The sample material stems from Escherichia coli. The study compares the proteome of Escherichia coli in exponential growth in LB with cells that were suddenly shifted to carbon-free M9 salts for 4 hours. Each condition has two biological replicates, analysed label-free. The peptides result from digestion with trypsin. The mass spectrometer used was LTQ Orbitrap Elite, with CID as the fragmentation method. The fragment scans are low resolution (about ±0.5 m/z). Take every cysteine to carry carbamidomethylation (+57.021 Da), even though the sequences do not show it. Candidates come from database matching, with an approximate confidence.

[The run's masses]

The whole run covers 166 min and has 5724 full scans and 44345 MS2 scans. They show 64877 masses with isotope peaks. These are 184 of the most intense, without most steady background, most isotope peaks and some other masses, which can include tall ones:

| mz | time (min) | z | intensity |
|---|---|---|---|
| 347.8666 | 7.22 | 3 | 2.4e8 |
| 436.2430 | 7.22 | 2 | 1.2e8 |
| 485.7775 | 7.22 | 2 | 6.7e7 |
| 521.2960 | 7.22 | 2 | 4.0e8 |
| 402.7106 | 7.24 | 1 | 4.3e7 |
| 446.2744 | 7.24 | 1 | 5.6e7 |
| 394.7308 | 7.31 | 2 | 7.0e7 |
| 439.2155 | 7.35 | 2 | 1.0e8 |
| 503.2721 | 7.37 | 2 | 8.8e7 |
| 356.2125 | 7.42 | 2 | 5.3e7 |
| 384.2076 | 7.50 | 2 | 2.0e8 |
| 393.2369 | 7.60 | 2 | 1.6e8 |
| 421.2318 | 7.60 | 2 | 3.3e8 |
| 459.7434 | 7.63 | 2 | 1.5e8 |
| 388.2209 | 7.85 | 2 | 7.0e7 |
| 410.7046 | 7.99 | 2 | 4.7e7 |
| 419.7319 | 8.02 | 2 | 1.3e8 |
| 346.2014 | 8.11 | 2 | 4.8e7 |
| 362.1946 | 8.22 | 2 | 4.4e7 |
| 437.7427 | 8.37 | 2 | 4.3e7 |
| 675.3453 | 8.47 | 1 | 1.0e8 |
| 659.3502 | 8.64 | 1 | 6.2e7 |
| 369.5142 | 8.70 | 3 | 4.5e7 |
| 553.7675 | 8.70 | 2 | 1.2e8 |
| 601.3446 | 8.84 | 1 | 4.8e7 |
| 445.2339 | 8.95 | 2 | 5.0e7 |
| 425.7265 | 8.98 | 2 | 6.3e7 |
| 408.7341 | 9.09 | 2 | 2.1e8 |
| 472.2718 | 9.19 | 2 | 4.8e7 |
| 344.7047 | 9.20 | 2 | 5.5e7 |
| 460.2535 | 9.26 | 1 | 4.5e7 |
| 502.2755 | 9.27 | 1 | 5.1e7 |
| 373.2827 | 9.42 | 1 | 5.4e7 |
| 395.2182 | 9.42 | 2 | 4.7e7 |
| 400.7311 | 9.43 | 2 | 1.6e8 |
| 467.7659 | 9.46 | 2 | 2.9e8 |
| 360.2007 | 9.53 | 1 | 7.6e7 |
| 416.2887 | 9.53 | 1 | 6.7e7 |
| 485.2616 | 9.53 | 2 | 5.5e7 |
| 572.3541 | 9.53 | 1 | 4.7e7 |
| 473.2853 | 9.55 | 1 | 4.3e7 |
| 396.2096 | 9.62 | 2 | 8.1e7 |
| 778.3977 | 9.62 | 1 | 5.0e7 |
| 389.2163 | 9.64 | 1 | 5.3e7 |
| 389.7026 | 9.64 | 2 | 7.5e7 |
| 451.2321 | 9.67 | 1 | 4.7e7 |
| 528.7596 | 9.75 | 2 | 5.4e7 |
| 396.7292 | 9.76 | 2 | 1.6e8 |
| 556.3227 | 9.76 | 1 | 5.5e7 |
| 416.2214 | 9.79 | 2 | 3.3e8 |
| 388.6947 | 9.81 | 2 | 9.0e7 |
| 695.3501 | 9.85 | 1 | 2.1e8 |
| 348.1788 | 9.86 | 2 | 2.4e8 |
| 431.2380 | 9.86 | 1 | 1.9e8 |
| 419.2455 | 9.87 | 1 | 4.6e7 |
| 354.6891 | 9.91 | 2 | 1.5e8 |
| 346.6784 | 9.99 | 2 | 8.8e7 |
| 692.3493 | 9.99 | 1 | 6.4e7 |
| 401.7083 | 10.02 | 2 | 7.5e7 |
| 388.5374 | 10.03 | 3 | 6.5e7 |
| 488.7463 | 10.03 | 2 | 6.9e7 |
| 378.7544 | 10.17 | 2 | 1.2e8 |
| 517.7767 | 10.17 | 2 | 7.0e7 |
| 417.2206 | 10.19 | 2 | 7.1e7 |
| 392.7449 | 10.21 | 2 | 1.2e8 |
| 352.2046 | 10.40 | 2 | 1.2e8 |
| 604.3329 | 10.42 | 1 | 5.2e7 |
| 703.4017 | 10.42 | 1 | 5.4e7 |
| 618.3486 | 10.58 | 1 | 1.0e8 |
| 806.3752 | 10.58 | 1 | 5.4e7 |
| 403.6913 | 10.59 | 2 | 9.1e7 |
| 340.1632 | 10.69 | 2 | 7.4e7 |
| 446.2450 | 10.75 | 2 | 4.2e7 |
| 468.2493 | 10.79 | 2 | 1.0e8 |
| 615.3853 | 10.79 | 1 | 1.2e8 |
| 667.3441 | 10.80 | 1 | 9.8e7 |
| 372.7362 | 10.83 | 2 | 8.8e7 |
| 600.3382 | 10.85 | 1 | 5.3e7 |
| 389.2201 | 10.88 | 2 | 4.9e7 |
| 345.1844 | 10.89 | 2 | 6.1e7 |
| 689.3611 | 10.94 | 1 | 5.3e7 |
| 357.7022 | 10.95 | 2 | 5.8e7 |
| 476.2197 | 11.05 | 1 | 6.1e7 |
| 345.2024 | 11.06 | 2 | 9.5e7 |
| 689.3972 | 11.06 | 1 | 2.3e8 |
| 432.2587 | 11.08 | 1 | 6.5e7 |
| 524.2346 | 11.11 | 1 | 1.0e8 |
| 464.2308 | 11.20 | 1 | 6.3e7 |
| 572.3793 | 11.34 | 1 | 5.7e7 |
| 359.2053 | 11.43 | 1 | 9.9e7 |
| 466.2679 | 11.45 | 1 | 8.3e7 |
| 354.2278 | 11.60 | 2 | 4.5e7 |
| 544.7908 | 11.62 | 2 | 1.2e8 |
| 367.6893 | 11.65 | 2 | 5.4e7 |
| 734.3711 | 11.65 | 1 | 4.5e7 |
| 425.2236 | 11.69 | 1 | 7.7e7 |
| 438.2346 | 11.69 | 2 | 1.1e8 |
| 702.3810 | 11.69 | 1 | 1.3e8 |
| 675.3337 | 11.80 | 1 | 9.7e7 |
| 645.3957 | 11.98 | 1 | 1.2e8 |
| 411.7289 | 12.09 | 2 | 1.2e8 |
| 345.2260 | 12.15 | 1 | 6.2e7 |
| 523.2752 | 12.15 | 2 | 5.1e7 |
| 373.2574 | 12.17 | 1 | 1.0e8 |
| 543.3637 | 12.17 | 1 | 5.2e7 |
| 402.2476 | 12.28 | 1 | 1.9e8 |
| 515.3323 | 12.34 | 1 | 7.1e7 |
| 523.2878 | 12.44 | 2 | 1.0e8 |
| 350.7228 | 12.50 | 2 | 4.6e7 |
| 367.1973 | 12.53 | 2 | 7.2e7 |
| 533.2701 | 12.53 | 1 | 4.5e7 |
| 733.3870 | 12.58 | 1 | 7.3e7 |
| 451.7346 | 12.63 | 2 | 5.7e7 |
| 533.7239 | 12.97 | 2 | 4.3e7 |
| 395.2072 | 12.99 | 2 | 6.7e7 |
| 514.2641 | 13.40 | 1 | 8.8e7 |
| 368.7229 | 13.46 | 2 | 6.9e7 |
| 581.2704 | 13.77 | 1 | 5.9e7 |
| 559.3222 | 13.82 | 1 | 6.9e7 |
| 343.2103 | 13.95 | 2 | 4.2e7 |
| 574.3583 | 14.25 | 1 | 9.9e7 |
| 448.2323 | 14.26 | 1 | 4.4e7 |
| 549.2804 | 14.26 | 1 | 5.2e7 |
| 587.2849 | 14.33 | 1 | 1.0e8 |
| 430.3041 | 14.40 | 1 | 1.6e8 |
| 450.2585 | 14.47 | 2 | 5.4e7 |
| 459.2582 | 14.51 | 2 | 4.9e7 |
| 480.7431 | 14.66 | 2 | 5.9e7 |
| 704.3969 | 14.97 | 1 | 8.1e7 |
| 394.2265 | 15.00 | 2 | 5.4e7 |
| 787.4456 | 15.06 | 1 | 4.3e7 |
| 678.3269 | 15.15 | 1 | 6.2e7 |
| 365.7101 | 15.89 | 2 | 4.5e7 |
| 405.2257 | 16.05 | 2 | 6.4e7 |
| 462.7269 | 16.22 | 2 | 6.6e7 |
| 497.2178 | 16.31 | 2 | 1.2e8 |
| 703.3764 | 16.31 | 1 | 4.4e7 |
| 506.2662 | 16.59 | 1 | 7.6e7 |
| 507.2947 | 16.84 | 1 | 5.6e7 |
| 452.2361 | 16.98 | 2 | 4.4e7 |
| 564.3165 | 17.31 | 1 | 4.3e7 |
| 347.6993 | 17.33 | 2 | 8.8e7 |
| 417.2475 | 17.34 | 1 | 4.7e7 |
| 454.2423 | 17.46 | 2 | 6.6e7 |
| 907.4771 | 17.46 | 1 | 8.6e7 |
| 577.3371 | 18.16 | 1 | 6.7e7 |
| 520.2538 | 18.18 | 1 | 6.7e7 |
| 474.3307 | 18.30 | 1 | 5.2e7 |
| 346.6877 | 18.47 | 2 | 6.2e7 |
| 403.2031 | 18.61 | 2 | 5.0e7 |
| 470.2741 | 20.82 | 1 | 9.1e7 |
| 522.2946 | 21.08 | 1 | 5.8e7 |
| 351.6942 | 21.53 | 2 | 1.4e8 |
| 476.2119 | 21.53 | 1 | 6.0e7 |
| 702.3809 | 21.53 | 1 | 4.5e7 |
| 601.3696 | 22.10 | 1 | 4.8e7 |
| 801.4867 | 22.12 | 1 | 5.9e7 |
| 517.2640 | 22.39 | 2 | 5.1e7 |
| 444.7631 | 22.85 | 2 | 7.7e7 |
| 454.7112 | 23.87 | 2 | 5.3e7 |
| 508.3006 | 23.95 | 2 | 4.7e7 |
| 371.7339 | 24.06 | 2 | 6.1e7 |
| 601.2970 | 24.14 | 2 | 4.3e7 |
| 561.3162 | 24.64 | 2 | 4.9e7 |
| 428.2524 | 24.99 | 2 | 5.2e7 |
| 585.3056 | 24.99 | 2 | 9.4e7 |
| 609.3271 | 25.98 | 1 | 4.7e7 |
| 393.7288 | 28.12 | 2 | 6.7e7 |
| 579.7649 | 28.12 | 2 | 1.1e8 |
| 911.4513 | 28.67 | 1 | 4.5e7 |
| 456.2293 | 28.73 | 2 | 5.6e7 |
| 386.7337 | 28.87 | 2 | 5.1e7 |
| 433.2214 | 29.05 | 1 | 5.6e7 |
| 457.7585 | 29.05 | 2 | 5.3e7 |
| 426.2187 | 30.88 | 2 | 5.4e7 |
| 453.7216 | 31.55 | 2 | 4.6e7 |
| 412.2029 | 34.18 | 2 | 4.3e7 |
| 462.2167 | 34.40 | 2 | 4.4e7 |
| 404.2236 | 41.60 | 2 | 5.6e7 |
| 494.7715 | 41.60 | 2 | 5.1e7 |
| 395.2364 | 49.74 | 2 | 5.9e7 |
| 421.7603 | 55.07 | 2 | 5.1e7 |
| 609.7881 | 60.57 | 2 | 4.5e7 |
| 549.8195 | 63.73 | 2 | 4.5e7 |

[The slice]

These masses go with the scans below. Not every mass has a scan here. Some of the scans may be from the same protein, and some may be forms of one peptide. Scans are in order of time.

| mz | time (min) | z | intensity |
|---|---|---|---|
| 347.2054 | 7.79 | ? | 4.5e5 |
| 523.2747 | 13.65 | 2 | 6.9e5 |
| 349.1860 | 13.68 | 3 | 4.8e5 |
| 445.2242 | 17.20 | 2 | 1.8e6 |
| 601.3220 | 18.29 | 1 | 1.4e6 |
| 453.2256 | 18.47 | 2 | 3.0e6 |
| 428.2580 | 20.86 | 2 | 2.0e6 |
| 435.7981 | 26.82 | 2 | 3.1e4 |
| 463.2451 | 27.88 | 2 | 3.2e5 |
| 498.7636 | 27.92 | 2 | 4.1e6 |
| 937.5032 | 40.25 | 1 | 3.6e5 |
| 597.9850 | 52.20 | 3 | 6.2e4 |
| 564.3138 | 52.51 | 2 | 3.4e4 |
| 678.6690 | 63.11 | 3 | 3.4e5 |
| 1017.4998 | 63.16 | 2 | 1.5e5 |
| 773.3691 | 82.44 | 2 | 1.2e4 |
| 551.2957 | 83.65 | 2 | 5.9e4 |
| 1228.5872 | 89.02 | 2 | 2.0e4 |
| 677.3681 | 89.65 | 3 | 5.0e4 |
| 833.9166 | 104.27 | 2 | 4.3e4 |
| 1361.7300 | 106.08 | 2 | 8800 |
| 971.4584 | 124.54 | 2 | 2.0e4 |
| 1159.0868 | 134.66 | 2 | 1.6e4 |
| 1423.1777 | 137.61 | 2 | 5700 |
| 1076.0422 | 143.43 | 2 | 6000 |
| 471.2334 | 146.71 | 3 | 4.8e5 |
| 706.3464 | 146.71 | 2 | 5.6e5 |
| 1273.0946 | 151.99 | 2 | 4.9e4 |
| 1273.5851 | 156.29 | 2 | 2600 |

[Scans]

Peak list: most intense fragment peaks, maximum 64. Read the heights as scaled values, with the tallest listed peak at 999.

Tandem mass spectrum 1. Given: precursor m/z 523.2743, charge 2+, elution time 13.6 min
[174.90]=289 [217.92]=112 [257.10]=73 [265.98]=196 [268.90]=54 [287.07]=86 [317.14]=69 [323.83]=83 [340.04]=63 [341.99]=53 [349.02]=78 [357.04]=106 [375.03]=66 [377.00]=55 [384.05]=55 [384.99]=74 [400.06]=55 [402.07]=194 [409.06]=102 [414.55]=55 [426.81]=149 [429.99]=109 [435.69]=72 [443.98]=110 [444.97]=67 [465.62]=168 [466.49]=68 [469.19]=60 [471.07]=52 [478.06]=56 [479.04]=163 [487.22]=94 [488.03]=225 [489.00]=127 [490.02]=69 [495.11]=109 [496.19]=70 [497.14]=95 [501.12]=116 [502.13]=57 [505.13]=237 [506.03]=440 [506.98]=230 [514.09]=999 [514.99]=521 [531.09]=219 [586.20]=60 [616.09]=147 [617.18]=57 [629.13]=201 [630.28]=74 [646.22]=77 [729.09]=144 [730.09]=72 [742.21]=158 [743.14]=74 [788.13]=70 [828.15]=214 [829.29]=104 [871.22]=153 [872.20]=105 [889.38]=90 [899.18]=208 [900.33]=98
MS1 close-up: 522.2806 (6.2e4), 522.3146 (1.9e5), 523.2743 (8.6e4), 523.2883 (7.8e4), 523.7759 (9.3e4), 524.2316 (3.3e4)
Leading candidate: ASQLDEARR - confident
Protein: 4-hydroxy-3-methylbut-2-en-1-yl diphosphate synthase (flavodoxin) (ispG, P62622)
Assigned peaks: {"174.90": "y1", "402.07": "y3", "531.09": "y4", "265.98": "y4++", "646.22": "y5", "287.07": "b3", "400.06": "b4", "871.22": "b8", "384.05": "y3-H2O", "384.99": "y3-NH3", "629.13": "y5-NH3", "742.21": "y6-NH3", "268.90": "b3-H2O", "497.14": "b5-H2O", "616.09": "a6", "514.09": "parent-H2O++", "630.28": "y5-NH3 iso1", "743.14": "y6-NH3 iso1", "872.20": "b8 iso1"}

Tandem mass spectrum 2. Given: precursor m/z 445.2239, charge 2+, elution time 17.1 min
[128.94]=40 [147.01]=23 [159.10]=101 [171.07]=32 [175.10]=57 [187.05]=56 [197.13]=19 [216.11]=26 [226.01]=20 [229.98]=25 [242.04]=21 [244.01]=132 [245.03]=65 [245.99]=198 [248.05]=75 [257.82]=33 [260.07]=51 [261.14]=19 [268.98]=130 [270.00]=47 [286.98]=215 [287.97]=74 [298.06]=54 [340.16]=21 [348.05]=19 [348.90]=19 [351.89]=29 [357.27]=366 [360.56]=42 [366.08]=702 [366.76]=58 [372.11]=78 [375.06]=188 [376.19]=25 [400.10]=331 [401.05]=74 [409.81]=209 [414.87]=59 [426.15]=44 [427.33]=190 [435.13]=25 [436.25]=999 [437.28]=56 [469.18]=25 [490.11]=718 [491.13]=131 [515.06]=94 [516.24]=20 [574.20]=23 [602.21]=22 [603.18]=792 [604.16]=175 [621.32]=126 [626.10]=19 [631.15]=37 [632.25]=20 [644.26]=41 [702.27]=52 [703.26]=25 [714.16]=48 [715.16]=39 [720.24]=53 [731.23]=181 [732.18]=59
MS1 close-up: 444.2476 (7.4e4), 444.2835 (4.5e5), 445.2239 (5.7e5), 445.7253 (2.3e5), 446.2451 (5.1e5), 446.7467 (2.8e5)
Relative to scan 1, the neutral mass is about 156.10 Da lighter. Shared peaks include that scan's b3, b4 and y1. Shifted by that mass: scan 1's y3 to 245.99 (y2 here), y4 to 375.06 (y3 here), y5 to 490.11 (y4 here).
Leading candidate: ASQLDEAR - confident
Protein: 4-hydroxy-3-methylbut-2-en-1-yl diphosphate synthase (flavodoxin) (ispG, P62622)
Assigned peaks: {"175.10": "y1", "245.99": "y2", "375.06": "y3", "490.11": "y4", "603.18": "y5", "731.23": "y6", "366.08": "y6++", "409.81": "y7++", "159.10": "b2", "286.98": "b3", "400.10": "b4", "515.06": "b5", "644.26": "b6", "357.27": "y6-H2O++", "268.98": "b3-H2O", "372.11": "a4", "436.25": "parent-H2O++", "376.19": "y3 iso1", "401.05": "b4 iso1", "491.13": "y4 iso1", "516.24": "b5 iso1", "604.16": "y5 iso1", "732.18": "y6 iso1"}

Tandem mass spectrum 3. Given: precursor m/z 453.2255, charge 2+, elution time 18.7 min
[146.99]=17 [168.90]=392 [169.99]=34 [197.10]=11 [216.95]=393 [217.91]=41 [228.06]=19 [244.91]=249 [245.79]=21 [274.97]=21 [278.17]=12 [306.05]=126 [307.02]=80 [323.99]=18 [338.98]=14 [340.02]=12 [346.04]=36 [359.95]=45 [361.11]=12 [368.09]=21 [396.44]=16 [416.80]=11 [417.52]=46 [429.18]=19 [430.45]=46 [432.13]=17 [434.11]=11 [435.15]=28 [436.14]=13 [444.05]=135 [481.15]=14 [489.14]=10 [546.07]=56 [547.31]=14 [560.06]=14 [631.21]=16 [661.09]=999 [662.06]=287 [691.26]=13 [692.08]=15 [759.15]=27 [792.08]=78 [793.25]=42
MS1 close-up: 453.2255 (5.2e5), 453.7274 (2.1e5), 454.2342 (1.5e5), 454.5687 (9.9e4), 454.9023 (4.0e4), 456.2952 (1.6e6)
Leading candidate: LMDEAAQK - confident
Protein: Intermembrane phospholipid transport system binding protein MlaC (mlaC, P0ADV7)
Assigned peaks: {"274.97": "y2", "346.04": "y3", "546.07": "y5", "661.09": "y6", "792.08": "y7", "244.91": "b2", "359.95": "b3", "560.06": "b5", "759.15": "b7", "216.95": "a2", "444.05": "parent-H2O++", "361.11": "b3 iso1", "662.06": "y6 iso1", "793.25": "y7 iso1"}

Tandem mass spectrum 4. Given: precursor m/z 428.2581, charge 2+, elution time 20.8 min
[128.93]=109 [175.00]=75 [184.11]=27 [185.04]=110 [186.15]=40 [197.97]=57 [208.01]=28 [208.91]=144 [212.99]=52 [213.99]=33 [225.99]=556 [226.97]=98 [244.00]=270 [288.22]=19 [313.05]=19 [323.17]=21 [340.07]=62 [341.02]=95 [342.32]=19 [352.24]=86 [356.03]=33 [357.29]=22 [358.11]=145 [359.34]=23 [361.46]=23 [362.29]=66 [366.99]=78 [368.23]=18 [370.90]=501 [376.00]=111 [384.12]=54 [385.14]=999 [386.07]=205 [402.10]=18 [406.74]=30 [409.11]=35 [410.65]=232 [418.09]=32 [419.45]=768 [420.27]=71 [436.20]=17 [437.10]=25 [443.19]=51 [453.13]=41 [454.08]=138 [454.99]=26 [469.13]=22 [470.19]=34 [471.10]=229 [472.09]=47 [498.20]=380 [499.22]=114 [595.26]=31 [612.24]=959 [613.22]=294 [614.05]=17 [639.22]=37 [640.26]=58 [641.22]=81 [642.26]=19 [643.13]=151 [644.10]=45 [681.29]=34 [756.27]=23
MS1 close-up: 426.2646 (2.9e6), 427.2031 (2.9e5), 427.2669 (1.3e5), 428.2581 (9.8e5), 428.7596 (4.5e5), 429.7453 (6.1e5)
Leading candidate: DKNIPIR - confident
Protein: 4-hydroxy-3-methylbut-2-en-1-yl diphosphate synthase (flavodoxin) (ispG, P62622)
Assigned peaks: {"175.00": "y1", "385.14": "y3", "498.20": "y4", "612.24": "y5", "370.90": "y6++", "244.00": "b2", "358.11": "b3", "471.10": "b4", "681.29": "b6", "595.26": "y5-NH3", "225.99": "b2-H2O", "340.07": "b3-H2O", "341.02": "b3-NH3", "453.13": "b4-H2O", "454.08": "b4-NH3", "443.19": "a4", "419.45": "parent-H2O++", "386.07": "y3 iso1", "454.99": "b4-NH3 iso1", "472.09": "b4 iso1", "499.22": "y4 iso1", "613.22": "y5 iso1"}

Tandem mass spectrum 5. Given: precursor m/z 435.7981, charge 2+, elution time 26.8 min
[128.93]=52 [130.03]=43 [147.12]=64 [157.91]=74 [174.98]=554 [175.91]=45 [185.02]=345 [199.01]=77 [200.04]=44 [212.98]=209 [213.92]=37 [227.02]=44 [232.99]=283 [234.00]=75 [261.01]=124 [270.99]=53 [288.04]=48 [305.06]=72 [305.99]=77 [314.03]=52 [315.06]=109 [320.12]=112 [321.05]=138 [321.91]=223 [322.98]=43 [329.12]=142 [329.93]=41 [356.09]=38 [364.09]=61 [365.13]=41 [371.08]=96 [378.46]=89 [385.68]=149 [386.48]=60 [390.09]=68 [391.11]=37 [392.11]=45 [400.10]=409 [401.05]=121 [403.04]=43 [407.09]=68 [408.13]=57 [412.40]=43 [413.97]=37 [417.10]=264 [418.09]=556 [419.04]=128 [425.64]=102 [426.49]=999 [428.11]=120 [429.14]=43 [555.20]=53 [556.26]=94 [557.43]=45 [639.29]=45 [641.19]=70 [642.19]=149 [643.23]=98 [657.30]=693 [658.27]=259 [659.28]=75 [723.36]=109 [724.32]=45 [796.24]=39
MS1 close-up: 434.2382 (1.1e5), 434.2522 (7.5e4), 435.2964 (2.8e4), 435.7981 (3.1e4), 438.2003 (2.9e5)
Leading candidate: VLTKLPAK at M+1 - confident
Protein: ATP-dependent RNA helicase RhlE (rhlE, P25888)
Assigned peaks: {"147.12": "y1", "315.06": "y3", "428.11": "y4", "556.26": "y5", "657.30": "y6", "329.12": "y6++", "385.68": "y7++", "212.98": "b2", "314.03": "b3", "555.20": "b5", "723.36": "b7", "639.29": "y6-H2O", "320.12": "y6-H2O++", "185.02": "a2", "426.49": "parent-H2O++", "429.14": "y4 iso1", "557.43": "y5 iso1", "658.27": "y6 iso1", "724.32": "b7 iso1"}

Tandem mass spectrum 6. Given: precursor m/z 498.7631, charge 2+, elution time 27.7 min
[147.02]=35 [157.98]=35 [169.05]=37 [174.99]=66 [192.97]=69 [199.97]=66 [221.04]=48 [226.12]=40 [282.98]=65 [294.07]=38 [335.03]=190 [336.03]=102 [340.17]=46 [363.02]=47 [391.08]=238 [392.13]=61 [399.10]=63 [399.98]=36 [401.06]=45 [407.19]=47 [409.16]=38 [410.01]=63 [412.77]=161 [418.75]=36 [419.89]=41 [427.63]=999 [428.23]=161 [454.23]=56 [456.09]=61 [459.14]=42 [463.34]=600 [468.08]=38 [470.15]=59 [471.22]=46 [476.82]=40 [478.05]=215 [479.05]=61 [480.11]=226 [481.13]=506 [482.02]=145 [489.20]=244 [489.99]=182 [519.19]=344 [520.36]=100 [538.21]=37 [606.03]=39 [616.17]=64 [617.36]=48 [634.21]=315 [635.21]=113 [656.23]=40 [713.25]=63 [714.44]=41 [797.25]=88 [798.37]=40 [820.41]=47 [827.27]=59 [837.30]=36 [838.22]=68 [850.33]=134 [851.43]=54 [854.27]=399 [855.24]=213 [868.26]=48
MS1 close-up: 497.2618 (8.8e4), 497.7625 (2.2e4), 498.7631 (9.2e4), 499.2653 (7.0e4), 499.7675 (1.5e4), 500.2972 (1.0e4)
Leading candidate: AAGYDKPFK - confident
Protein: ADP-L-glycero-D-manno-heptose-6-epimerase (hldD, P67911)
Assigned peaks: {"147.02": "y1", "294.07": "y2", "391.08": "y3", "519.19": "y4", "634.21": "y5", "797.25": "y6", "399.10": "y6++", "854.27": "y7", "427.63": "y7++", "463.34": "y8++", "199.97": "b3", "363.02": "b4", "478.05": "b5", "850.33": "b8", "616.17": "y5-H2O", "837.30": "y7-NH3", "335.03": "a4", "392.13": "y3 iso1", "479.05": "b5 iso1", "520.36": "y4 iso1", "635.21": "y5 iso1", "798.37": "y6 iso1", "851.43": "b8 iso1", "855.24": "y7 iso1"}

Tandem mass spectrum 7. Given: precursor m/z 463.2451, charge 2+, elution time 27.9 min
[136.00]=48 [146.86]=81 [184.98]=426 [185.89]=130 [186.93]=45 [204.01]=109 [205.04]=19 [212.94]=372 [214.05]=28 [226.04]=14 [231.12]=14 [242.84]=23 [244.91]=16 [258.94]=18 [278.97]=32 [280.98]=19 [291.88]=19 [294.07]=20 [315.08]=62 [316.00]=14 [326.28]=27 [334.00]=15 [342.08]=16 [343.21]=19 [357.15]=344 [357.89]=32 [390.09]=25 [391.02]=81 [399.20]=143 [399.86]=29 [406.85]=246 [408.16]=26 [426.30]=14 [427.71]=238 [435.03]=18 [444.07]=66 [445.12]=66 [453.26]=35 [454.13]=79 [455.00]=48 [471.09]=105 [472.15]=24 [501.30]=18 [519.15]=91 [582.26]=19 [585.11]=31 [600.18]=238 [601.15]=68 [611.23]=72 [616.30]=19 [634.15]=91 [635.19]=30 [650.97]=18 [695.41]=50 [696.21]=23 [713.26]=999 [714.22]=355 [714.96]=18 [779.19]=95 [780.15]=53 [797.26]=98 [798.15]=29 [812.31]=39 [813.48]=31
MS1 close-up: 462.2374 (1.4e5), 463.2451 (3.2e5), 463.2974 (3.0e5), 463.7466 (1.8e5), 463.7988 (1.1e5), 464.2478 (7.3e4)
Relative to scan 6, this peptide measures about 71.04 Da lighter. The peaks in common include scan 6's y1, y3, y4, y5, y6, y6++ and y7++. Shifted by that mass: that scan's b5 to 406.85 (b4 here), b8 to 779.19 (b7 here).
Leading candidate: AGYDKPFK - confident
Protein: ADP-L-glycero-D-manno-heptose-6-epimerase (hldD, P67911)
Assigned peaks: {"146.86": "y1", "391.02": "y3", "519.15": "y4", "634.15": "y5", "797.26": "y6", "399.20": "y6++", "427.71": "y7++", "406.85": "b4", "779.19": "b7", "454.13": "parent-H2O++", "136.00": "imm. Y", "635.19": "y5 iso1", "798.15": "y6 iso1"}

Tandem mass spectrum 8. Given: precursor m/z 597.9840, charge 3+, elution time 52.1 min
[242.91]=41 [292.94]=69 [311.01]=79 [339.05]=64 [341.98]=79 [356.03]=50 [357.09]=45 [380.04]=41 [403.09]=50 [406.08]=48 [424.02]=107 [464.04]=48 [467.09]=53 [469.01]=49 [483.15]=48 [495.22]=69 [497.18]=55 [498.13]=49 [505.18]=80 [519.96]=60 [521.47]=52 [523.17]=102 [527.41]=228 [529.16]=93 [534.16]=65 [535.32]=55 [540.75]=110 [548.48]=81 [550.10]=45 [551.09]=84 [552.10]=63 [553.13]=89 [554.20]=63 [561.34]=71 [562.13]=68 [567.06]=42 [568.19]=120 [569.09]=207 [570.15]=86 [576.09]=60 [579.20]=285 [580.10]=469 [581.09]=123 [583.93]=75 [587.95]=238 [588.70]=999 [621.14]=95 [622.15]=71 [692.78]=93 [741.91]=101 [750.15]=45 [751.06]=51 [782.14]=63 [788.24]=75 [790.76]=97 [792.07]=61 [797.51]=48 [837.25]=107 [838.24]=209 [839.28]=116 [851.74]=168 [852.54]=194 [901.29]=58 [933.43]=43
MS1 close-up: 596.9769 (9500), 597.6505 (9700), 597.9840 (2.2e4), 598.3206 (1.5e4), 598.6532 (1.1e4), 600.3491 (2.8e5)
Leading candidate: not identified

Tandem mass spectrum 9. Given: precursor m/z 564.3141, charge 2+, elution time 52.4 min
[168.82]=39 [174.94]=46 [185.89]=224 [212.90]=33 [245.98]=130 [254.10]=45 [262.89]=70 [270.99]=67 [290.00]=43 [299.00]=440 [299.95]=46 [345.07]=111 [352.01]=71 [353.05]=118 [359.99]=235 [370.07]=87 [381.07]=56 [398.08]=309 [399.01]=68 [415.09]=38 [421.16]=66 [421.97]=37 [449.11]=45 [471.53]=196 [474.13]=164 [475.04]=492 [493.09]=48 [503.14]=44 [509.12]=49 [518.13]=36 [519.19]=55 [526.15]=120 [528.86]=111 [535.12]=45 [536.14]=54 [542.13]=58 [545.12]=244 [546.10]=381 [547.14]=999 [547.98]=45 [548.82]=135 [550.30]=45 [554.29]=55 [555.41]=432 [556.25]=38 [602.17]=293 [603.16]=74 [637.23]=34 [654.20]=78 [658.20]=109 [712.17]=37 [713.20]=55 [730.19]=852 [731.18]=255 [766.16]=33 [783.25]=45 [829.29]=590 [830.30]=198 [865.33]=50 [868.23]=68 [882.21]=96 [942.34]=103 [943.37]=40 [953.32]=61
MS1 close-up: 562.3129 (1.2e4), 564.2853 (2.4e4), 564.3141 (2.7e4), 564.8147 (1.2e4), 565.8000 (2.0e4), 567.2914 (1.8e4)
Leading candidate: ANIVQQEVAR - confident
Protein: mRNA endoribonuclease toxin LS (rnlA, P52129)
Assigned peaks: {"174.94": "y1", "245.98": "y2", "345.07": "y3", "474.13": "y4", "602.17": "y5", "730.19": "y6", "829.29": "y7", "415.09": "y7++", "942.34": "y8", "471.53": "y8++", "528.86": "y9++", "185.89": "b2", "299.00": "b3", "398.08": "b4", "526.15": "b5", "654.20": "b6", "783.25": "b7", "882.21": "b8", "953.32": "b9", "712.17": "y6-H2O", "713.20": "y6-NH3", "168.82": "b2-NH3", "381.07": "b4-NH3", "509.12": "b5-NH3", "637.23": "b6-NH3", "766.16": "b7-NH3", "865.33": "b8-NH3", "270.99": "a3", "370.07": "a4", "555.41": "parent-H2O++", "399.01": "b4 iso1", "603.16": "y5 iso1", "731.18": "y6 iso1", "830.30": "y7 iso1", "943.37": "y8 iso1"}

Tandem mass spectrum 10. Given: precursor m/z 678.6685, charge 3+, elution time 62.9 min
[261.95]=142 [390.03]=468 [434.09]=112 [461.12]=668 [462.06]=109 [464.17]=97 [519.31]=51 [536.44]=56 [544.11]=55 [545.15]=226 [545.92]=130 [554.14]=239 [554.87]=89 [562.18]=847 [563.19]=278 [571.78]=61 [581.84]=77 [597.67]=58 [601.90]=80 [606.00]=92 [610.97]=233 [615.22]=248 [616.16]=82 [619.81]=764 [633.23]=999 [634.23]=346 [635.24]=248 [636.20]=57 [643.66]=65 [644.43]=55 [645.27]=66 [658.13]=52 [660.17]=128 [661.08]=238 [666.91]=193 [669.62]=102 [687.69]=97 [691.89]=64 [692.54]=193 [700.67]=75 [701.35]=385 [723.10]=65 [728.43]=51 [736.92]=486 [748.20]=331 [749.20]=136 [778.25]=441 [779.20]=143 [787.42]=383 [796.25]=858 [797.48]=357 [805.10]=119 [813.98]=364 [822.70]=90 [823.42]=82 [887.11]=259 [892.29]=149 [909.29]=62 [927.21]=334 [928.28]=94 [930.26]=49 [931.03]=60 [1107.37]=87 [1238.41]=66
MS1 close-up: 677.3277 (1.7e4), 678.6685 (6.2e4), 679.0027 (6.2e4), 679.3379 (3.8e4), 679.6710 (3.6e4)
Leading candidate: AANHQIIGSSQMYATAQSR - confident
Protein: UPF0339 protein YegP (yegP, P76402)
Assigned peaks: {"261.95": "y2", "390.03": "y3", "461.12": "y4", "562.18": "y5", "633.23": "y6", "796.25": "y7", "927.21": "y8", "464.17": "y8++", "571.78": "y10++", "643.66": "y12++", "748.20": "b7", "892.29": "b9", "1107.37": "b11", "554.14": "b11++", "1238.41": "b12", "619.81": "b12++", "701.35": "b13++", "736.92": "b14++", "787.42": "b15++", "822.70": "b16++", "887.11": "b17++", "930.26": "b18++", "544.11": "y5-H2O", "909.29": "y8-H2O", "519.31": "y9-H2O++", "813.98": "b16-H2O++", "545.15": "y5-NH3 or b11-H2O++", "615.22": "y11++ or y6-H2O", "778.25": "b15-H2O++ or y7-H2O", "462.06": "y4 iso1", "563.19": "y5 iso1", "634.23": "y6 iso1", "749.20": "b7 iso1", "928.28": "y8 iso1"}

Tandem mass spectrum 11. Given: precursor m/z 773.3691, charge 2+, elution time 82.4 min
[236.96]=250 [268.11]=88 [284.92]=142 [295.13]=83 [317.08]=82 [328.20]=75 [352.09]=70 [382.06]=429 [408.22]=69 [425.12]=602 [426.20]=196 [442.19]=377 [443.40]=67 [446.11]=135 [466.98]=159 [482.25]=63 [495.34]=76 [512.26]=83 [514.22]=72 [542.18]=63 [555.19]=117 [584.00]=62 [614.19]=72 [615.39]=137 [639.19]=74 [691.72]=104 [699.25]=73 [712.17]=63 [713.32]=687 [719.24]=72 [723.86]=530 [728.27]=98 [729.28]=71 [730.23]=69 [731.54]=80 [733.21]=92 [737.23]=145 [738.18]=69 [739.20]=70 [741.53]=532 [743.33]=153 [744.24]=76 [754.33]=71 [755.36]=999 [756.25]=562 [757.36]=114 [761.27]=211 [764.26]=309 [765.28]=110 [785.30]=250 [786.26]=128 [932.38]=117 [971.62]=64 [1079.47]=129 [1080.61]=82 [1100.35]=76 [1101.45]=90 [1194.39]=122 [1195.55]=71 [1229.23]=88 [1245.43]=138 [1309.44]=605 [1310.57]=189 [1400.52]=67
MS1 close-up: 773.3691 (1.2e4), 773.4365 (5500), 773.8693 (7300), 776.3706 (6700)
Leading candidate: VHDDM(ox)FPLEEVAK - confident
Protein: Exodeoxyribonuclease III (xthA, P09030)
Assigned peaks: {"317.08": "y3", "446.11": "y4", "785.30": "y7", "932.38": "y8", "1079.47": "y9", "1194.39": "y10", "1309.44": "y11", "723.86": "y12++", "236.96": "b2", "352.09": "b3", "466.98": "b4", "614.19": "b5", "761.27": "b6", "1100.35": "b9", "1229.23": "b10", "615.39": "b10++", "733.21": "a6", "764.26": "parent-H2O++", "786.26": "y7 iso1", "1080.61": "y9 iso1", "1195.55": "y10 iso1", "1310.57": "y11 iso1"}

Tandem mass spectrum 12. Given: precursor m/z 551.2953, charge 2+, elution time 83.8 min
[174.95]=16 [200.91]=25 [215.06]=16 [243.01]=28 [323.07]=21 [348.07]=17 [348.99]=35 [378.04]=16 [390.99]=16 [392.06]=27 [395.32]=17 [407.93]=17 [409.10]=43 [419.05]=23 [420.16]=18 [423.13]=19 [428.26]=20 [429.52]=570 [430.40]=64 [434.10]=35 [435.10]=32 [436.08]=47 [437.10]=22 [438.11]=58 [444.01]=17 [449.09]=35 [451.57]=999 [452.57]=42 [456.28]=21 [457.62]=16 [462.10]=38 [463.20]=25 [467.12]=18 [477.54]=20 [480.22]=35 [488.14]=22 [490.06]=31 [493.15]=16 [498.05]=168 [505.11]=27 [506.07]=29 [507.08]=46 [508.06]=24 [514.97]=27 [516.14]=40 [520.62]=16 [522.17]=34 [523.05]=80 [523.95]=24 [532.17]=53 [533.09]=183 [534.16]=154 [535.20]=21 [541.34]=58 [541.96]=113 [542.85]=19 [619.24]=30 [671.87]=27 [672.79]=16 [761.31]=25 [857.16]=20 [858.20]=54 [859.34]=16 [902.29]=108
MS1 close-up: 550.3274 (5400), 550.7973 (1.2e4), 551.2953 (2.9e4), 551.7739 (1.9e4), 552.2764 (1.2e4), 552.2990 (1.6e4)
Leading candidate: QKGHAELYR - unlikely
Protein: Nitrogen regulatory protein GlnK (glnK, P0AC57), if the peptide is right
Assigned peaks: {"451.57": "y3", "452.57": "y3 iso1"}

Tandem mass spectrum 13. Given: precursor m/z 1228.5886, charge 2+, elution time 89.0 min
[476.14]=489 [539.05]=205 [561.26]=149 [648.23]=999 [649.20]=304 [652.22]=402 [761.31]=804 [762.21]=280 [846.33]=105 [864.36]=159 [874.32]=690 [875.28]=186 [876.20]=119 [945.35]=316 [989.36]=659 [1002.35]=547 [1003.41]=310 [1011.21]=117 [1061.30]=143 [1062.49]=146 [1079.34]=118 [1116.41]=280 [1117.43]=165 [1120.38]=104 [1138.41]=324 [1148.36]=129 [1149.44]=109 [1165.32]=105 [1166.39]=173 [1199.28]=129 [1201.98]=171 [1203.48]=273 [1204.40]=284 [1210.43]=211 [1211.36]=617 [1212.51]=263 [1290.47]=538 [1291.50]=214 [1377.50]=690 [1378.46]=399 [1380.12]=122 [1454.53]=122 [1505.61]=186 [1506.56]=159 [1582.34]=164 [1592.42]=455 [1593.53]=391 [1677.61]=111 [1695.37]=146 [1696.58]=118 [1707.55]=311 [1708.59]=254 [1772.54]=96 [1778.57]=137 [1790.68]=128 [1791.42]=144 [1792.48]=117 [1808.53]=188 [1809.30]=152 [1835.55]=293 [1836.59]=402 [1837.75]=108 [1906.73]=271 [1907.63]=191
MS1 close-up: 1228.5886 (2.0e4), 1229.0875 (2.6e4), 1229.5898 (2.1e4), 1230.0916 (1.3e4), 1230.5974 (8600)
Leading candidate: YTAVDAGADSQSSSNGALLGDSTLR - confident
Protein: Flagellar hook-associated protein 2 (fliD, P24216)
Assigned peaks: {"476.14": "y4", "648.23": "y6", "761.31": "y7", "874.32": "y8", "945.35": "y9", "1002.35": "y10", "1116.41": "y11", "1203.48": "y12", "1290.47": "y13", "1377.50": "y14", "1505.61": "y15", "1592.42": "y16", "1707.55": "y17", "1778.57": "y18", "1835.55": "y19", "1906.73": "y20", "1011.21": "y21++", "1079.34": "b11", "1166.39": "b12", "1454.53": "b15", "1582.34": "b17", "1808.53": "b19", "846.33": "b9-H2O", "1061.30": "b11-H2O", "1148.36": "b12-H2O", "1677.61": "b18-H2O", "1790.68": "b19-H2O", "649.20": "y6 iso1", "762.21": "y7 iso1", "875.28": "y8 iso1", "1003.41": "y10 iso1", "1117.43": "y11 iso1", "1149.44": "b12-H2O iso1", "1291.50": "y13 iso1", "1378.46": "y14 iso1", "1506.56": "y15 iso1", "1593.53": "y16 iso1", "1708.59": "y17 iso1", "1836.59": "y19 iso1", "1907.63": "y20 iso1"}

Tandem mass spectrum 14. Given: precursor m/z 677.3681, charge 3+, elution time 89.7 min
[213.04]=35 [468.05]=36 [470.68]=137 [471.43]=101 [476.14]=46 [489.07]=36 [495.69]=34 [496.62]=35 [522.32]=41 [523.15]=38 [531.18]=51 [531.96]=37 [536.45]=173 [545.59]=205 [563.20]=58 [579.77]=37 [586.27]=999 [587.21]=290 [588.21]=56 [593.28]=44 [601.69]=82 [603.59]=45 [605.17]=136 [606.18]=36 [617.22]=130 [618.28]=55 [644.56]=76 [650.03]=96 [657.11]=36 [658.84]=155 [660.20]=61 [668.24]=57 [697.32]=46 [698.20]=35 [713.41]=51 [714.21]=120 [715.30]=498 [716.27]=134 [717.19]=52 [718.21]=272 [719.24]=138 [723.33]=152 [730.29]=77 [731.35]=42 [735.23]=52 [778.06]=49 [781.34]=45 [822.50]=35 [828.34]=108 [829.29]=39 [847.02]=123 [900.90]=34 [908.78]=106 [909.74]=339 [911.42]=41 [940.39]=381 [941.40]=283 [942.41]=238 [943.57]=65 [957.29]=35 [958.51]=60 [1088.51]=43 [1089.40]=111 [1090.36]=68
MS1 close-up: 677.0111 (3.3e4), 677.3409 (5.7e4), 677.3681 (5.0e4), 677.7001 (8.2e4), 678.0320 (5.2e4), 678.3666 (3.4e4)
Leading candidate: (pyro)-QVQHELKLENIEPVQSR - probable
Protein: Ribosomal RNA small subunit methyltransferase G (rsmG, P0A6U7)
Assigned peaks: {"586.27": "y5", "715.30": "y6", "828.34": "y7", "536.45": "y9++", "713.41": "y12++", "778.06": "y13++", "476.14": "b4", "605.17": "b5", "718.21": "b6", "1088.51": "b9", "601.69": "b10++", "658.84": "b11++", "723.33": "b12++", "697.32": "y6-H2O", "471.43": "b8-H2O++ or y8++", "606.18": "b5 iso1", "716.27": "y6 iso1", "719.24": "b6 iso1"}

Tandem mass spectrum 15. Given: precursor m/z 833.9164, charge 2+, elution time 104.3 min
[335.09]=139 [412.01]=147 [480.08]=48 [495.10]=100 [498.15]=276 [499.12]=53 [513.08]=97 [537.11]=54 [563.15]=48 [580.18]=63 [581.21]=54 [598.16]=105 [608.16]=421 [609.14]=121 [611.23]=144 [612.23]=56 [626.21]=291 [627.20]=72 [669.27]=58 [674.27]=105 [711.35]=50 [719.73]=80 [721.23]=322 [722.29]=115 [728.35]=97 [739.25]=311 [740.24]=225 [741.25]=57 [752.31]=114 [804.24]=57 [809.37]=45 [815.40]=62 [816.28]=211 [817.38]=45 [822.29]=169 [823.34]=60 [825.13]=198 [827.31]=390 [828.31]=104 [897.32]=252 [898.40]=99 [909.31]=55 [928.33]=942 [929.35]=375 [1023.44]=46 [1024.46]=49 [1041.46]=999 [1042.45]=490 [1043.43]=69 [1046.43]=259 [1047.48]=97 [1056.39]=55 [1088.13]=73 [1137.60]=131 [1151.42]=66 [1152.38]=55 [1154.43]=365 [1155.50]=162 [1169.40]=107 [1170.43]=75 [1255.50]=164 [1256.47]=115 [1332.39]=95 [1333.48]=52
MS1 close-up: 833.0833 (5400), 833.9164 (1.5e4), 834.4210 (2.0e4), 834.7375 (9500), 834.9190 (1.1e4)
Leading candidate: AGN(-nh3)GETILTSELYTSK - likely
Protein: UPF0339 protein YegP (yegP, P76402), if the peptide is right
Assigned peaks: {"335.09": "y3", "498.15": "y4", "611.23": "y5", "740.24": "y6", "827.31": "y7", "928.33": "y8", "1041.46": "y9", "1154.43": "y10", "1255.50": "y11", "412.01": "b5", "513.08": "b6", "626.21": "b7", "739.25": "b8", "1056.39": "b11", "1169.40": "b12", "1332.39": "b13", "480.08": "y4-H2O", "809.37": "y7-H2O", "1023.44": "y9-H2O", "1024.46": "y9-NH3", "495.10": "b6-H2O", "608.16": "b7-H2O", "822.29": "b9-H2O", "909.31": "b10-H2O", "1151.42": "b12-H2O", "598.16": "a7", "711.35": "a8", "721.23": "y13++ or b8-H2O", "825.13": "parent-H2O++", "499.12": "y4 iso1", "612.23": "y5 iso1", "627.20": "b7 iso1", "741.25": "y6 iso1", "828.31": "y7 iso1", "929.35": "y8 iso1", "1042.45": "y9 iso1", "1155.50": "y10 iso1", "1170.43": "b12 iso1", "1256.47": "y11 iso1", "1333.48": "b13 iso1"}

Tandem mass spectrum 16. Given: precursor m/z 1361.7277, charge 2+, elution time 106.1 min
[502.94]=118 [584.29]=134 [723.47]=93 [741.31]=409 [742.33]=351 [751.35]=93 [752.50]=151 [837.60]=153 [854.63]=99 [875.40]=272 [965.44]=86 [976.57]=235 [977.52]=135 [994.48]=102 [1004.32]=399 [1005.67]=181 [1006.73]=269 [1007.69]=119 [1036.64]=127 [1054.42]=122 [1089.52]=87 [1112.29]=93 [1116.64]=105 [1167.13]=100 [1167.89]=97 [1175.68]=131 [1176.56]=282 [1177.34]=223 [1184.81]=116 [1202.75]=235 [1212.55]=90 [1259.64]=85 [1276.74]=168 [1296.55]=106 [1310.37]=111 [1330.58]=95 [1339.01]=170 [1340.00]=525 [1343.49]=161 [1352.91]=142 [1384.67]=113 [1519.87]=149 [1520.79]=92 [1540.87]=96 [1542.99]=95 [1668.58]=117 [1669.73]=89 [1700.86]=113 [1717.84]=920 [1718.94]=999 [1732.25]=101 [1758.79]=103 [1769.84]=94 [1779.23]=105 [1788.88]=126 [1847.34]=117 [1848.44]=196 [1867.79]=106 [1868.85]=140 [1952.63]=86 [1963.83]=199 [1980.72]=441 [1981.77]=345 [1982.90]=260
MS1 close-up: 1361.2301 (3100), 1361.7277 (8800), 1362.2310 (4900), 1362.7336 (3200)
Leading candidate: AVAEQGYREPTPIQQQAIPAVLEGR at M+1 - likely / AVAEQGYREPTPIQQQ(deam)AIPAVLEGR - unlikely / AVAEQGYREPTPIQQ(deam)QAIPAVLEGR - unlikely
Protein: ATP-dependent RNA helicase RhlE (rhlE, P25888)
Assigned peaks, taking the likeliest candidate: {"741.31": "y7", "854.63": "y8", "1519.87": "y14", "1717.84": "y16", "1112.29": "y20++", "875.40": "b8", "1004.32": "b9", "1540.87": "b14", "1668.58": "b15", "1867.79": "b17", "1980.72": "b18", "1700.86": "y16-NH3", "1963.83": "b18-NH3", "1384.67": "a13", "1520.79": "y14 iso1", "1669.73": "b15 iso1", "1718.94": "y16 iso1", "1868.85": "b17 iso1", "1981.77": "b18 iso1"}

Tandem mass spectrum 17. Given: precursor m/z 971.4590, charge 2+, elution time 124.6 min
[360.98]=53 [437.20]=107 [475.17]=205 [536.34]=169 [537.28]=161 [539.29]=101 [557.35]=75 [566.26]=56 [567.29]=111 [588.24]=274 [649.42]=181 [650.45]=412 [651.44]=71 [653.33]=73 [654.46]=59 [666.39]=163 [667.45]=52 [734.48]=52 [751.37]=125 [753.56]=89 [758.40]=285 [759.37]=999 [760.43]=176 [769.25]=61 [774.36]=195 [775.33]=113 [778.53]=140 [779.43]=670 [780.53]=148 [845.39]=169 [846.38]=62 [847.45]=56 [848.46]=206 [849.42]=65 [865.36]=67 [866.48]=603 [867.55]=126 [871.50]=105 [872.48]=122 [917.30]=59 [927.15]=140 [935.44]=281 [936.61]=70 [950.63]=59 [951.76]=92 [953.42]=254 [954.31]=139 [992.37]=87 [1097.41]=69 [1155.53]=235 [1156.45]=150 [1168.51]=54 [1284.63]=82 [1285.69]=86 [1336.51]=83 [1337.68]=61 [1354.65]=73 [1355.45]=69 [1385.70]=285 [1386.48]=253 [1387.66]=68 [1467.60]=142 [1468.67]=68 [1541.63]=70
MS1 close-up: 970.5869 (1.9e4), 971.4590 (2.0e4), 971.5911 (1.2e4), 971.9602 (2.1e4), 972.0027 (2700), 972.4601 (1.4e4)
Leading candidate: TVAEGVTEYM(ox)AWLNRDA - confident
Protein: ADP-L-glycero-D-manno-heptose-6-epimerase (hldD, P67911)
Assigned peaks: {"475.17": "y4", "588.24": "y5", "774.36": "y6", "845.39": "y7", "992.37": "y8", "1155.53": "y9", "1284.63": "y10", "1385.70": "y11", "1541.63": "y13", "871.50": "y15++", "557.35": "b6", "1097.41": "b10", "1168.51": "b11", "1354.65": "b12", "539.29": "b6-H2O", "769.25": "b8-H2O", "1336.51": "b12-H2O", "759.37": "a8", "1467.60": "b13 or y12-NH3", "775.33": "y6 iso1", "846.38": "y7 iso1", "1156.45": "y9 iso1", "1337.68": "b12-H2O iso1"}

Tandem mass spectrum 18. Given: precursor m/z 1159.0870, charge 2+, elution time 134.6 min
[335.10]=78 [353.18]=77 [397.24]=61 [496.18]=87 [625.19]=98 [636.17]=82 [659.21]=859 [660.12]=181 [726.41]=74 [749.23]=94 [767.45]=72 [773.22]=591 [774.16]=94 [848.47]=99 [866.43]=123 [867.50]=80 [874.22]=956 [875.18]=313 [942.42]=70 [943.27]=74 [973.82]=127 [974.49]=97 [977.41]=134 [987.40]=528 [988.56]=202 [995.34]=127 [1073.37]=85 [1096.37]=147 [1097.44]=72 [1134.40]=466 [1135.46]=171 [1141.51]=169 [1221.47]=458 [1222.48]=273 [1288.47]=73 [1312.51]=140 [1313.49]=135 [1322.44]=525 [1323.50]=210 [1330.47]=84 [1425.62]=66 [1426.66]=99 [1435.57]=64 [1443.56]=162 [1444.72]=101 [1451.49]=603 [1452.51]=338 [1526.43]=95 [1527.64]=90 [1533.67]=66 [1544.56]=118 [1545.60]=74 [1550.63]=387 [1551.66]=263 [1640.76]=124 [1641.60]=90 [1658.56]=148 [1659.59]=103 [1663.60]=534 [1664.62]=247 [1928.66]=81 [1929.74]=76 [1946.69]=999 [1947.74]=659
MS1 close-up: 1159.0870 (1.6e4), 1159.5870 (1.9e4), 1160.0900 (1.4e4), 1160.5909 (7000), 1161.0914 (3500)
Leading candidate: SPSVPSVLVETSFITNPEEER - confident
Protein: N-acetylmuramoyl-L-alanine amidase AmiA (amiA, P36548)
Assigned peaks: {"659.21": "y5", "773.22": "y6", "874.22": "y7", "987.40": "y8", "1134.40": "y9", "1221.47": "y10", "1322.44": "y11", "1451.49": "y12", "726.41": "y12++", "1550.63": "y13", "1663.60": "y14", "1946.69": "y17", "973.82": "y17++", "767.45": "b8", "866.43": "b9", "995.34": "b10", "1096.37": "b11", "1330.47": "b13", "1443.56": "b14", "1544.56": "b15", "1658.56": "b16", "1533.67": "y13-NH3", "1928.66": "y17-H2O", "353.18": "b4-H2O", "636.17": "b7-H2O", "749.23": "b8-H2O", "848.47": "b9-H2O", "977.41": "b10-H2O", "1312.51": "b13-H2O", "1425.62": "b14-H2O", "1640.76": "b16-H2O", "660.12": "y5 iso1", "774.16": "y6 iso1", "867.50": "b9 iso1", "875.18": "y7 iso1", "988.56": "y8 iso1", "1097.44": "b11 iso1", "1135.46": "y9 iso1", "1222.48": "y10 iso1", "1313.49": "b13-H2O iso1", "1323.50": "y11 iso1", "1444.72": "b14 iso1", "1452.51": "y12 iso1", "1545.60": "b15 iso1", "1551.66": "y13 iso1", "1641.60": "b16-H2O iso1", "1659.59": "b16 iso1", "1664.62": "y14 iso1", "1947.74": "y17 iso1"}

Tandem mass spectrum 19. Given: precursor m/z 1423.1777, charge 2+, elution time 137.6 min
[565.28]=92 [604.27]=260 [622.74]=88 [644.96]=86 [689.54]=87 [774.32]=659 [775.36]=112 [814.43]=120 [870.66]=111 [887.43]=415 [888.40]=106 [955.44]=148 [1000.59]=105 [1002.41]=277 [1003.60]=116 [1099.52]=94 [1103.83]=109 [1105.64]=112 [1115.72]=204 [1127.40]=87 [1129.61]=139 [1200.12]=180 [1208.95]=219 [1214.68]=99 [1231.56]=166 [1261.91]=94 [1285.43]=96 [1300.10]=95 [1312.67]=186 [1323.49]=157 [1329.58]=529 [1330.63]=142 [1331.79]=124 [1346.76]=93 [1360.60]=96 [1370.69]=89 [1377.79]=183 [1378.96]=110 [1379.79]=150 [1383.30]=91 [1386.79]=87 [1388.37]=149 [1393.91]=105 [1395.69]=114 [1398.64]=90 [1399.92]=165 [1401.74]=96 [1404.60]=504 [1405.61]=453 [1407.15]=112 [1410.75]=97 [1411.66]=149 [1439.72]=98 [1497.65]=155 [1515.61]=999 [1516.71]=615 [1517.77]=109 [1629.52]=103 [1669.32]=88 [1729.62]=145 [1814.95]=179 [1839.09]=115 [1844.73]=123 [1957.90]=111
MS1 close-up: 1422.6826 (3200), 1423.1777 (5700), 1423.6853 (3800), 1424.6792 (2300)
Leading candidate: DNPVLIMGDM(ox)NISPTDLDIGIGEENR at M+1 - likely / DNPVLIM(ox)GDMNISPTDLDIGIGEENR at M+1 - unlikely
Protein: Exodeoxyribonuclease III (xthA, P09030)
Assigned peaks, taking the likeliest candidate: {"604.27": "y5", "774.32": "y7", "887.43": "y8", "1002.41": "y9", "1515.61": "y14", "955.44": "b9", "1329.58": "b12", "1729.62": "b16", "1957.90": "b18", "1411.66": "y13-NH3", "1497.65": "y14-H2O", "1312.67": "b12-NH3", "1398.64": "b13-H2O", "775.36": "y7 iso1", "888.40": "y8 iso1", "1003.60": "y9 iso1", "1330.63": "b12 iso1", "1516.71": "y14 iso1"}

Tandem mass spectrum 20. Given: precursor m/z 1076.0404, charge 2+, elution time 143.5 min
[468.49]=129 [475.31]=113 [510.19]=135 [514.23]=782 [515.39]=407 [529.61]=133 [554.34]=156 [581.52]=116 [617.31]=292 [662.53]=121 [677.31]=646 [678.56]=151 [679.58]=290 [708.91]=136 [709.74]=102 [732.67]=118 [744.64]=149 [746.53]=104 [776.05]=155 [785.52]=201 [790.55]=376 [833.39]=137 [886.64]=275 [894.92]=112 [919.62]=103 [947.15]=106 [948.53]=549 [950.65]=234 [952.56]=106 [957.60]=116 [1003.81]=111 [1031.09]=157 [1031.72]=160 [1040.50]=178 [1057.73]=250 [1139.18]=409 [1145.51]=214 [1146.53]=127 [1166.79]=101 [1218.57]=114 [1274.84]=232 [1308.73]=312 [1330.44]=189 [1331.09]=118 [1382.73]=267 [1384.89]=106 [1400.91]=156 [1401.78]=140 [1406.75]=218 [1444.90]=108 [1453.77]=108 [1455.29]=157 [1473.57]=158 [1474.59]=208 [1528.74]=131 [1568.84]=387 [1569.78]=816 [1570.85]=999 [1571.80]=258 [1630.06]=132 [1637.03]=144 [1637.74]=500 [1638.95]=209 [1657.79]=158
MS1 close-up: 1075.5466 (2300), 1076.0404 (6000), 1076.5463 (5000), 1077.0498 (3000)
Leading candidate: LAAPDLPDYCMLLYPELR at M+1 - possible
Protein: mRNA endoribonuclease toxin LS (rnlA, P52129), if the peptide is right
Assigned peaks: {"514.23": "y4", "677.31": "y5", "790.55": "y6", "679.58": "y10++", "1569.78": "y12", "785.52": "y12++", "581.52": "b6", "1473.57": "b13"}

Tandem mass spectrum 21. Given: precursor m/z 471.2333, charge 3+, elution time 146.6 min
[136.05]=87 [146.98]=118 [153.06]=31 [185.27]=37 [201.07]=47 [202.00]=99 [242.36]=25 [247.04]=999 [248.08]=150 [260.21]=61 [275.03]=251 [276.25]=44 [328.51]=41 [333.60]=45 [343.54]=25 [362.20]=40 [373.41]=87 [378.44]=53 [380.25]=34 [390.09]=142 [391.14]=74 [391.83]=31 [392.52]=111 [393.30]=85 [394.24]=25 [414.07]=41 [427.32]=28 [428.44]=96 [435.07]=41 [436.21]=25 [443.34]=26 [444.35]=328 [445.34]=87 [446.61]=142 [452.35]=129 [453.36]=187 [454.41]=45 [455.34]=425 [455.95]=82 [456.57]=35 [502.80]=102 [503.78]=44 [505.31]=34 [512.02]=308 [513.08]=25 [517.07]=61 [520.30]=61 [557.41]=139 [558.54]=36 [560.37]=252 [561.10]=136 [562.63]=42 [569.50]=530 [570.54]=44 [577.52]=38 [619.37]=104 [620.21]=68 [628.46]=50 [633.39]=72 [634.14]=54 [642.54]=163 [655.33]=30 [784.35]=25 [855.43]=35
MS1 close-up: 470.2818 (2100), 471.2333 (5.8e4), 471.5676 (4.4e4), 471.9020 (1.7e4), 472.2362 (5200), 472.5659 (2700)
Leading candidate: (ac)-MTETQIYENIK - confident
Protein: Transcription factor (Z3269, A0A9Q7EC52)
Assigned peaks: {"146.98": "y1", "260.21": "y2", "333.60": "y5++", "390.09": "y6++", "569.50": "y9++", "275.03": "b2", "373.41": "b6++", "455.34": "b7++", "560.37": "y9-H2O++", "247.04": "a2", "136.05": "imm. Y"}

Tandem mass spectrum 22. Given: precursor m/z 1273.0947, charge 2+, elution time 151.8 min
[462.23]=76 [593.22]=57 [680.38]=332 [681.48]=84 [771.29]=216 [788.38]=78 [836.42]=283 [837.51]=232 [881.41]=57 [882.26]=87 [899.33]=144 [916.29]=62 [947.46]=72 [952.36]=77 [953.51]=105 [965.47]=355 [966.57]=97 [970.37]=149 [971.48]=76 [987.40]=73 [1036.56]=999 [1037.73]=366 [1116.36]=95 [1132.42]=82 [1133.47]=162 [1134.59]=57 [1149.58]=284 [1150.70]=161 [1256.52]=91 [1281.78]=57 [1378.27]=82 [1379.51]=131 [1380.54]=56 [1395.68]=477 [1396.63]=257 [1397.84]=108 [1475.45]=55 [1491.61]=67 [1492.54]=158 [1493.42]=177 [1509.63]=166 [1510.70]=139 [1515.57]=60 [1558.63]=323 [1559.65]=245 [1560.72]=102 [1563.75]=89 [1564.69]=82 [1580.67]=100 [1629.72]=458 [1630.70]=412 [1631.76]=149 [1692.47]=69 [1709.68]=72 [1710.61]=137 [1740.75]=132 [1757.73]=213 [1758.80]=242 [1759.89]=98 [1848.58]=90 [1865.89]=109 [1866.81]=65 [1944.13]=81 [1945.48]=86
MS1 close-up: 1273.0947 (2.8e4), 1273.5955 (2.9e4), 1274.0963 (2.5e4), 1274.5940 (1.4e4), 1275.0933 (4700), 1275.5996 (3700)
Leading candidate: NSQTGNWQAYDMIAEGVSMITTK - confident
Protein: Intermembrane phospholipid transport system binding protein MlaC (mlaC, P0ADV7)
Assigned peaks: {"462.23": "y4", "593.22": "y5", "680.38": "y6", "836.42": "y8", "965.47": "y9", "1036.56": "y10", "1149.58": "y11", "1395.68": "y13", "1558.63": "y14", "1629.72": "y15", "1757.73": "y16", "788.38": "b7", "916.29": "b8", "987.40": "b9", "1509.63": "b13", "1580.67": "b14", "1709.68": "b15", "1865.89": "b17", "947.46": "y9-H2O", "1740.75": "y16-NH3", "771.29": "b7-NH3", "899.33": "b8-NH3", "970.37": "b9-NH3", "1132.42": "b10-H2O", "1133.47": "b10-NH3", "1379.51": "b12-NH3", "1491.61": "b13-H2O", "1492.54": "b13-NH3", "681.48": "y6 iso1", "966.57": "y9 iso1", "971.48": "b9-NH3 iso1", "1037.73": "y10 iso1", "1134.59": "b10-NH3 iso1", "1150.70": "y11 iso1", "1380.54": "b12-NH3 iso1", "1493.42": "b13-NH3 iso1", "1510.70": "b13 iso1", "1559.65": "y14 iso1", "1630.70": "y15 iso1", "1758.80": "y16 iso1", "1866.81": "b17 iso1"}

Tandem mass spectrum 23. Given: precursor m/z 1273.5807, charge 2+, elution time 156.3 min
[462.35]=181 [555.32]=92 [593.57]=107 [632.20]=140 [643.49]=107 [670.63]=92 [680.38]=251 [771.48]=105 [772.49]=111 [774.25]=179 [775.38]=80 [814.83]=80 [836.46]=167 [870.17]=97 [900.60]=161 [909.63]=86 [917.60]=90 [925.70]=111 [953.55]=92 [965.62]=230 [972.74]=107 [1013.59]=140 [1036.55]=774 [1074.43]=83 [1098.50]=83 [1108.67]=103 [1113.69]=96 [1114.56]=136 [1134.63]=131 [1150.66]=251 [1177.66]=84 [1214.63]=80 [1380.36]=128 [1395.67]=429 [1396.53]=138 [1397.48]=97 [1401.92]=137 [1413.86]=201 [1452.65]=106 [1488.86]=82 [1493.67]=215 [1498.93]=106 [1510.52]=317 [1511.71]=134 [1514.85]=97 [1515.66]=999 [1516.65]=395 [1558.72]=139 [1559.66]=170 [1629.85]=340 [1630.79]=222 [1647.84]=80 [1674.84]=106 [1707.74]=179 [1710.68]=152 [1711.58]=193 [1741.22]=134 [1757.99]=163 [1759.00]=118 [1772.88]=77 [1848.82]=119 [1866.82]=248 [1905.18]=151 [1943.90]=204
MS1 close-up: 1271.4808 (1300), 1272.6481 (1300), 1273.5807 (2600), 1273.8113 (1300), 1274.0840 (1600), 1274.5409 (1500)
Leading candidate: NSQ(deam)TGNWQAYDMIAEGVSMITTK - possible / N(deam)SQTGNWQAYDMIAEGVSMITTK - unlikely / NSQTGN(deam)WQAYDMIAEGVSMITTK - unlikely
Protein: Intermembrane phospholipid transport system binding protein MlaC (mlaC, P0ADV7)
Assigned peaks, taking the likeliest candidate: {"462.35": "y4", "680.38": "y6", "836.46": "y8", "965.62": "y9", "1036.55": "y10", "1395.67": "y13", "1558.72": "y14", "1629.85": "y15", "1757.99": "y16", "1943.90": "y17", "972.74": "y17++", "1108.67": "y20++", "1510.52": "b13", "1710.68": "b15", "1866.82": "b17", "1493.67": "b13-NH3", "1848.82": "b17-H2O", "1396.53": "y13 iso1", "1511.71": "b13 iso1", "1630.79": "y15 iso1", "1711.58": "b15 iso1", "1759.00": "y16 iso1"}

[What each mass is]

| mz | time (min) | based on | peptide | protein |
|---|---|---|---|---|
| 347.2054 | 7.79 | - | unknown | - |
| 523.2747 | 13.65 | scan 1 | ASQLDEARR | ispG |
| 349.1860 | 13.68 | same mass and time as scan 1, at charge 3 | ASQLDEARR | ispG |
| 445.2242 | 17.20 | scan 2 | ASQLDEAR | ispG |
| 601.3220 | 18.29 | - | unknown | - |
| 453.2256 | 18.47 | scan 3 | LMDEAAQK | mlaC |
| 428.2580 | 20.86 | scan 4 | DKNIPIR | ispG |
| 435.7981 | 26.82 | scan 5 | VLTKLPAK at M+1 | rhlE |
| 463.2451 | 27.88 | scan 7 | AGYDKPFK | hldD |
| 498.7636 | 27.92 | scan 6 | AAGYDKPFK | hldD |
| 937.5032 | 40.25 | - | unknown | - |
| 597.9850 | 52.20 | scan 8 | unknown | - |
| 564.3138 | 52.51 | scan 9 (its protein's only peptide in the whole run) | ANIVQQEVAR | rnlA (rests on one peptide) |
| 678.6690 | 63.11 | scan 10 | AANHQIIGSSQMYATAQSR | yegP |
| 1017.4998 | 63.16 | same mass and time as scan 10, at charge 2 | AANHQIIGSSQMYATAQSR | yegP |
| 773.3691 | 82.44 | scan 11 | VHDDM(ox)FPLEEVAK | xthA |
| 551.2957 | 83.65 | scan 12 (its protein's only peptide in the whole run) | QKGHAELYR (only a guess) | glnK, if the peptide is right (rests on one peptide) |
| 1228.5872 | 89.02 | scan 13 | YTAVDAGADSQSSSNGALLGDSTLR | fliD |
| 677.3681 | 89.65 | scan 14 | (pyro)-QVQHELKLENIEPVQSR | rsmG |
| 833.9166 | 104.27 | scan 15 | AGN(-nh3)GETILTSELYTSK (uncertain) | yegP, if the peptide is right |
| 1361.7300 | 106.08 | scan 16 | AVAEQGYREPTPIQQQAIPAVLEGR at M+1 (uncertain) | rhlE |
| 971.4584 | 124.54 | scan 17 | TVAEGVTEYM(ox)AWLNRDA | hldD |
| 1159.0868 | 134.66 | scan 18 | SPSVPSVLVETSFITNPEEER | amiA |
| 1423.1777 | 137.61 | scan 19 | DNPVLIMGDM(ox)NISPTDLDIGIGEENR at M+1 (site uncertain) | xthA |
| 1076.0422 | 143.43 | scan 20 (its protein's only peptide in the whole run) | LAAPDLPDYCMLLYPELR at M+1 (uncertain) | rnlA, if the peptide is right (rests on one peptide) |
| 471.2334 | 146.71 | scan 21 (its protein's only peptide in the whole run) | (ac)-MTETQIYENIK | Transcription factor (A0A9Q7EC52) (rests on one peptide) |
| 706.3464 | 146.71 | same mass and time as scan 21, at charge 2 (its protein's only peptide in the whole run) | (ac)-MTETQIYENIK | Transcription factor (A0A9Q7EC52) (rests on one peptide) |
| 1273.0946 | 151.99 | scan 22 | NSQTGNWQAYDMIAEGVSMITTK | mlaC |
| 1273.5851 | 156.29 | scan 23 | NSQ(deam)TGNWQAYDMIAEGVSMITTK (site uncertain) | mlaC |

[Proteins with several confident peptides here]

- Scans 1, 2 and 4: 3 peptides of 4-hydroxy-3-methylbut-2-en-1-yl diphosphate synthase (flavodoxin) (ispG, P62622). These scans cover residues 127-133 and 356-364 of its 372 residues.
- Scans 3, 22 and 23: 2 peptides of Intermembrane phospholipid transport system binding protein MlaC (mlaC, P0ADV7). These scans cover residues 30-37 and 155-177 of its 211 residues.
- Scans 5 and 16: 2 peptides of ATP-dependent RNA helicase RhlE (rhlE, P25888). These scans cover residues 15-39 and 173-180 of its 454 residues.
- Scans 6, 7 and 17: 3 peptides of ADP-L-glycero-D-manno-heptose-6-epimerase (hldD, P67911). These scans cover residues 285-310 of its 310 residues.
- Scans 11 and 19: 2 peptides of Exodeoxyribonuclease III (xthA, P09030). These scans cover residues 37-49 and 143-168 of its 268 residues.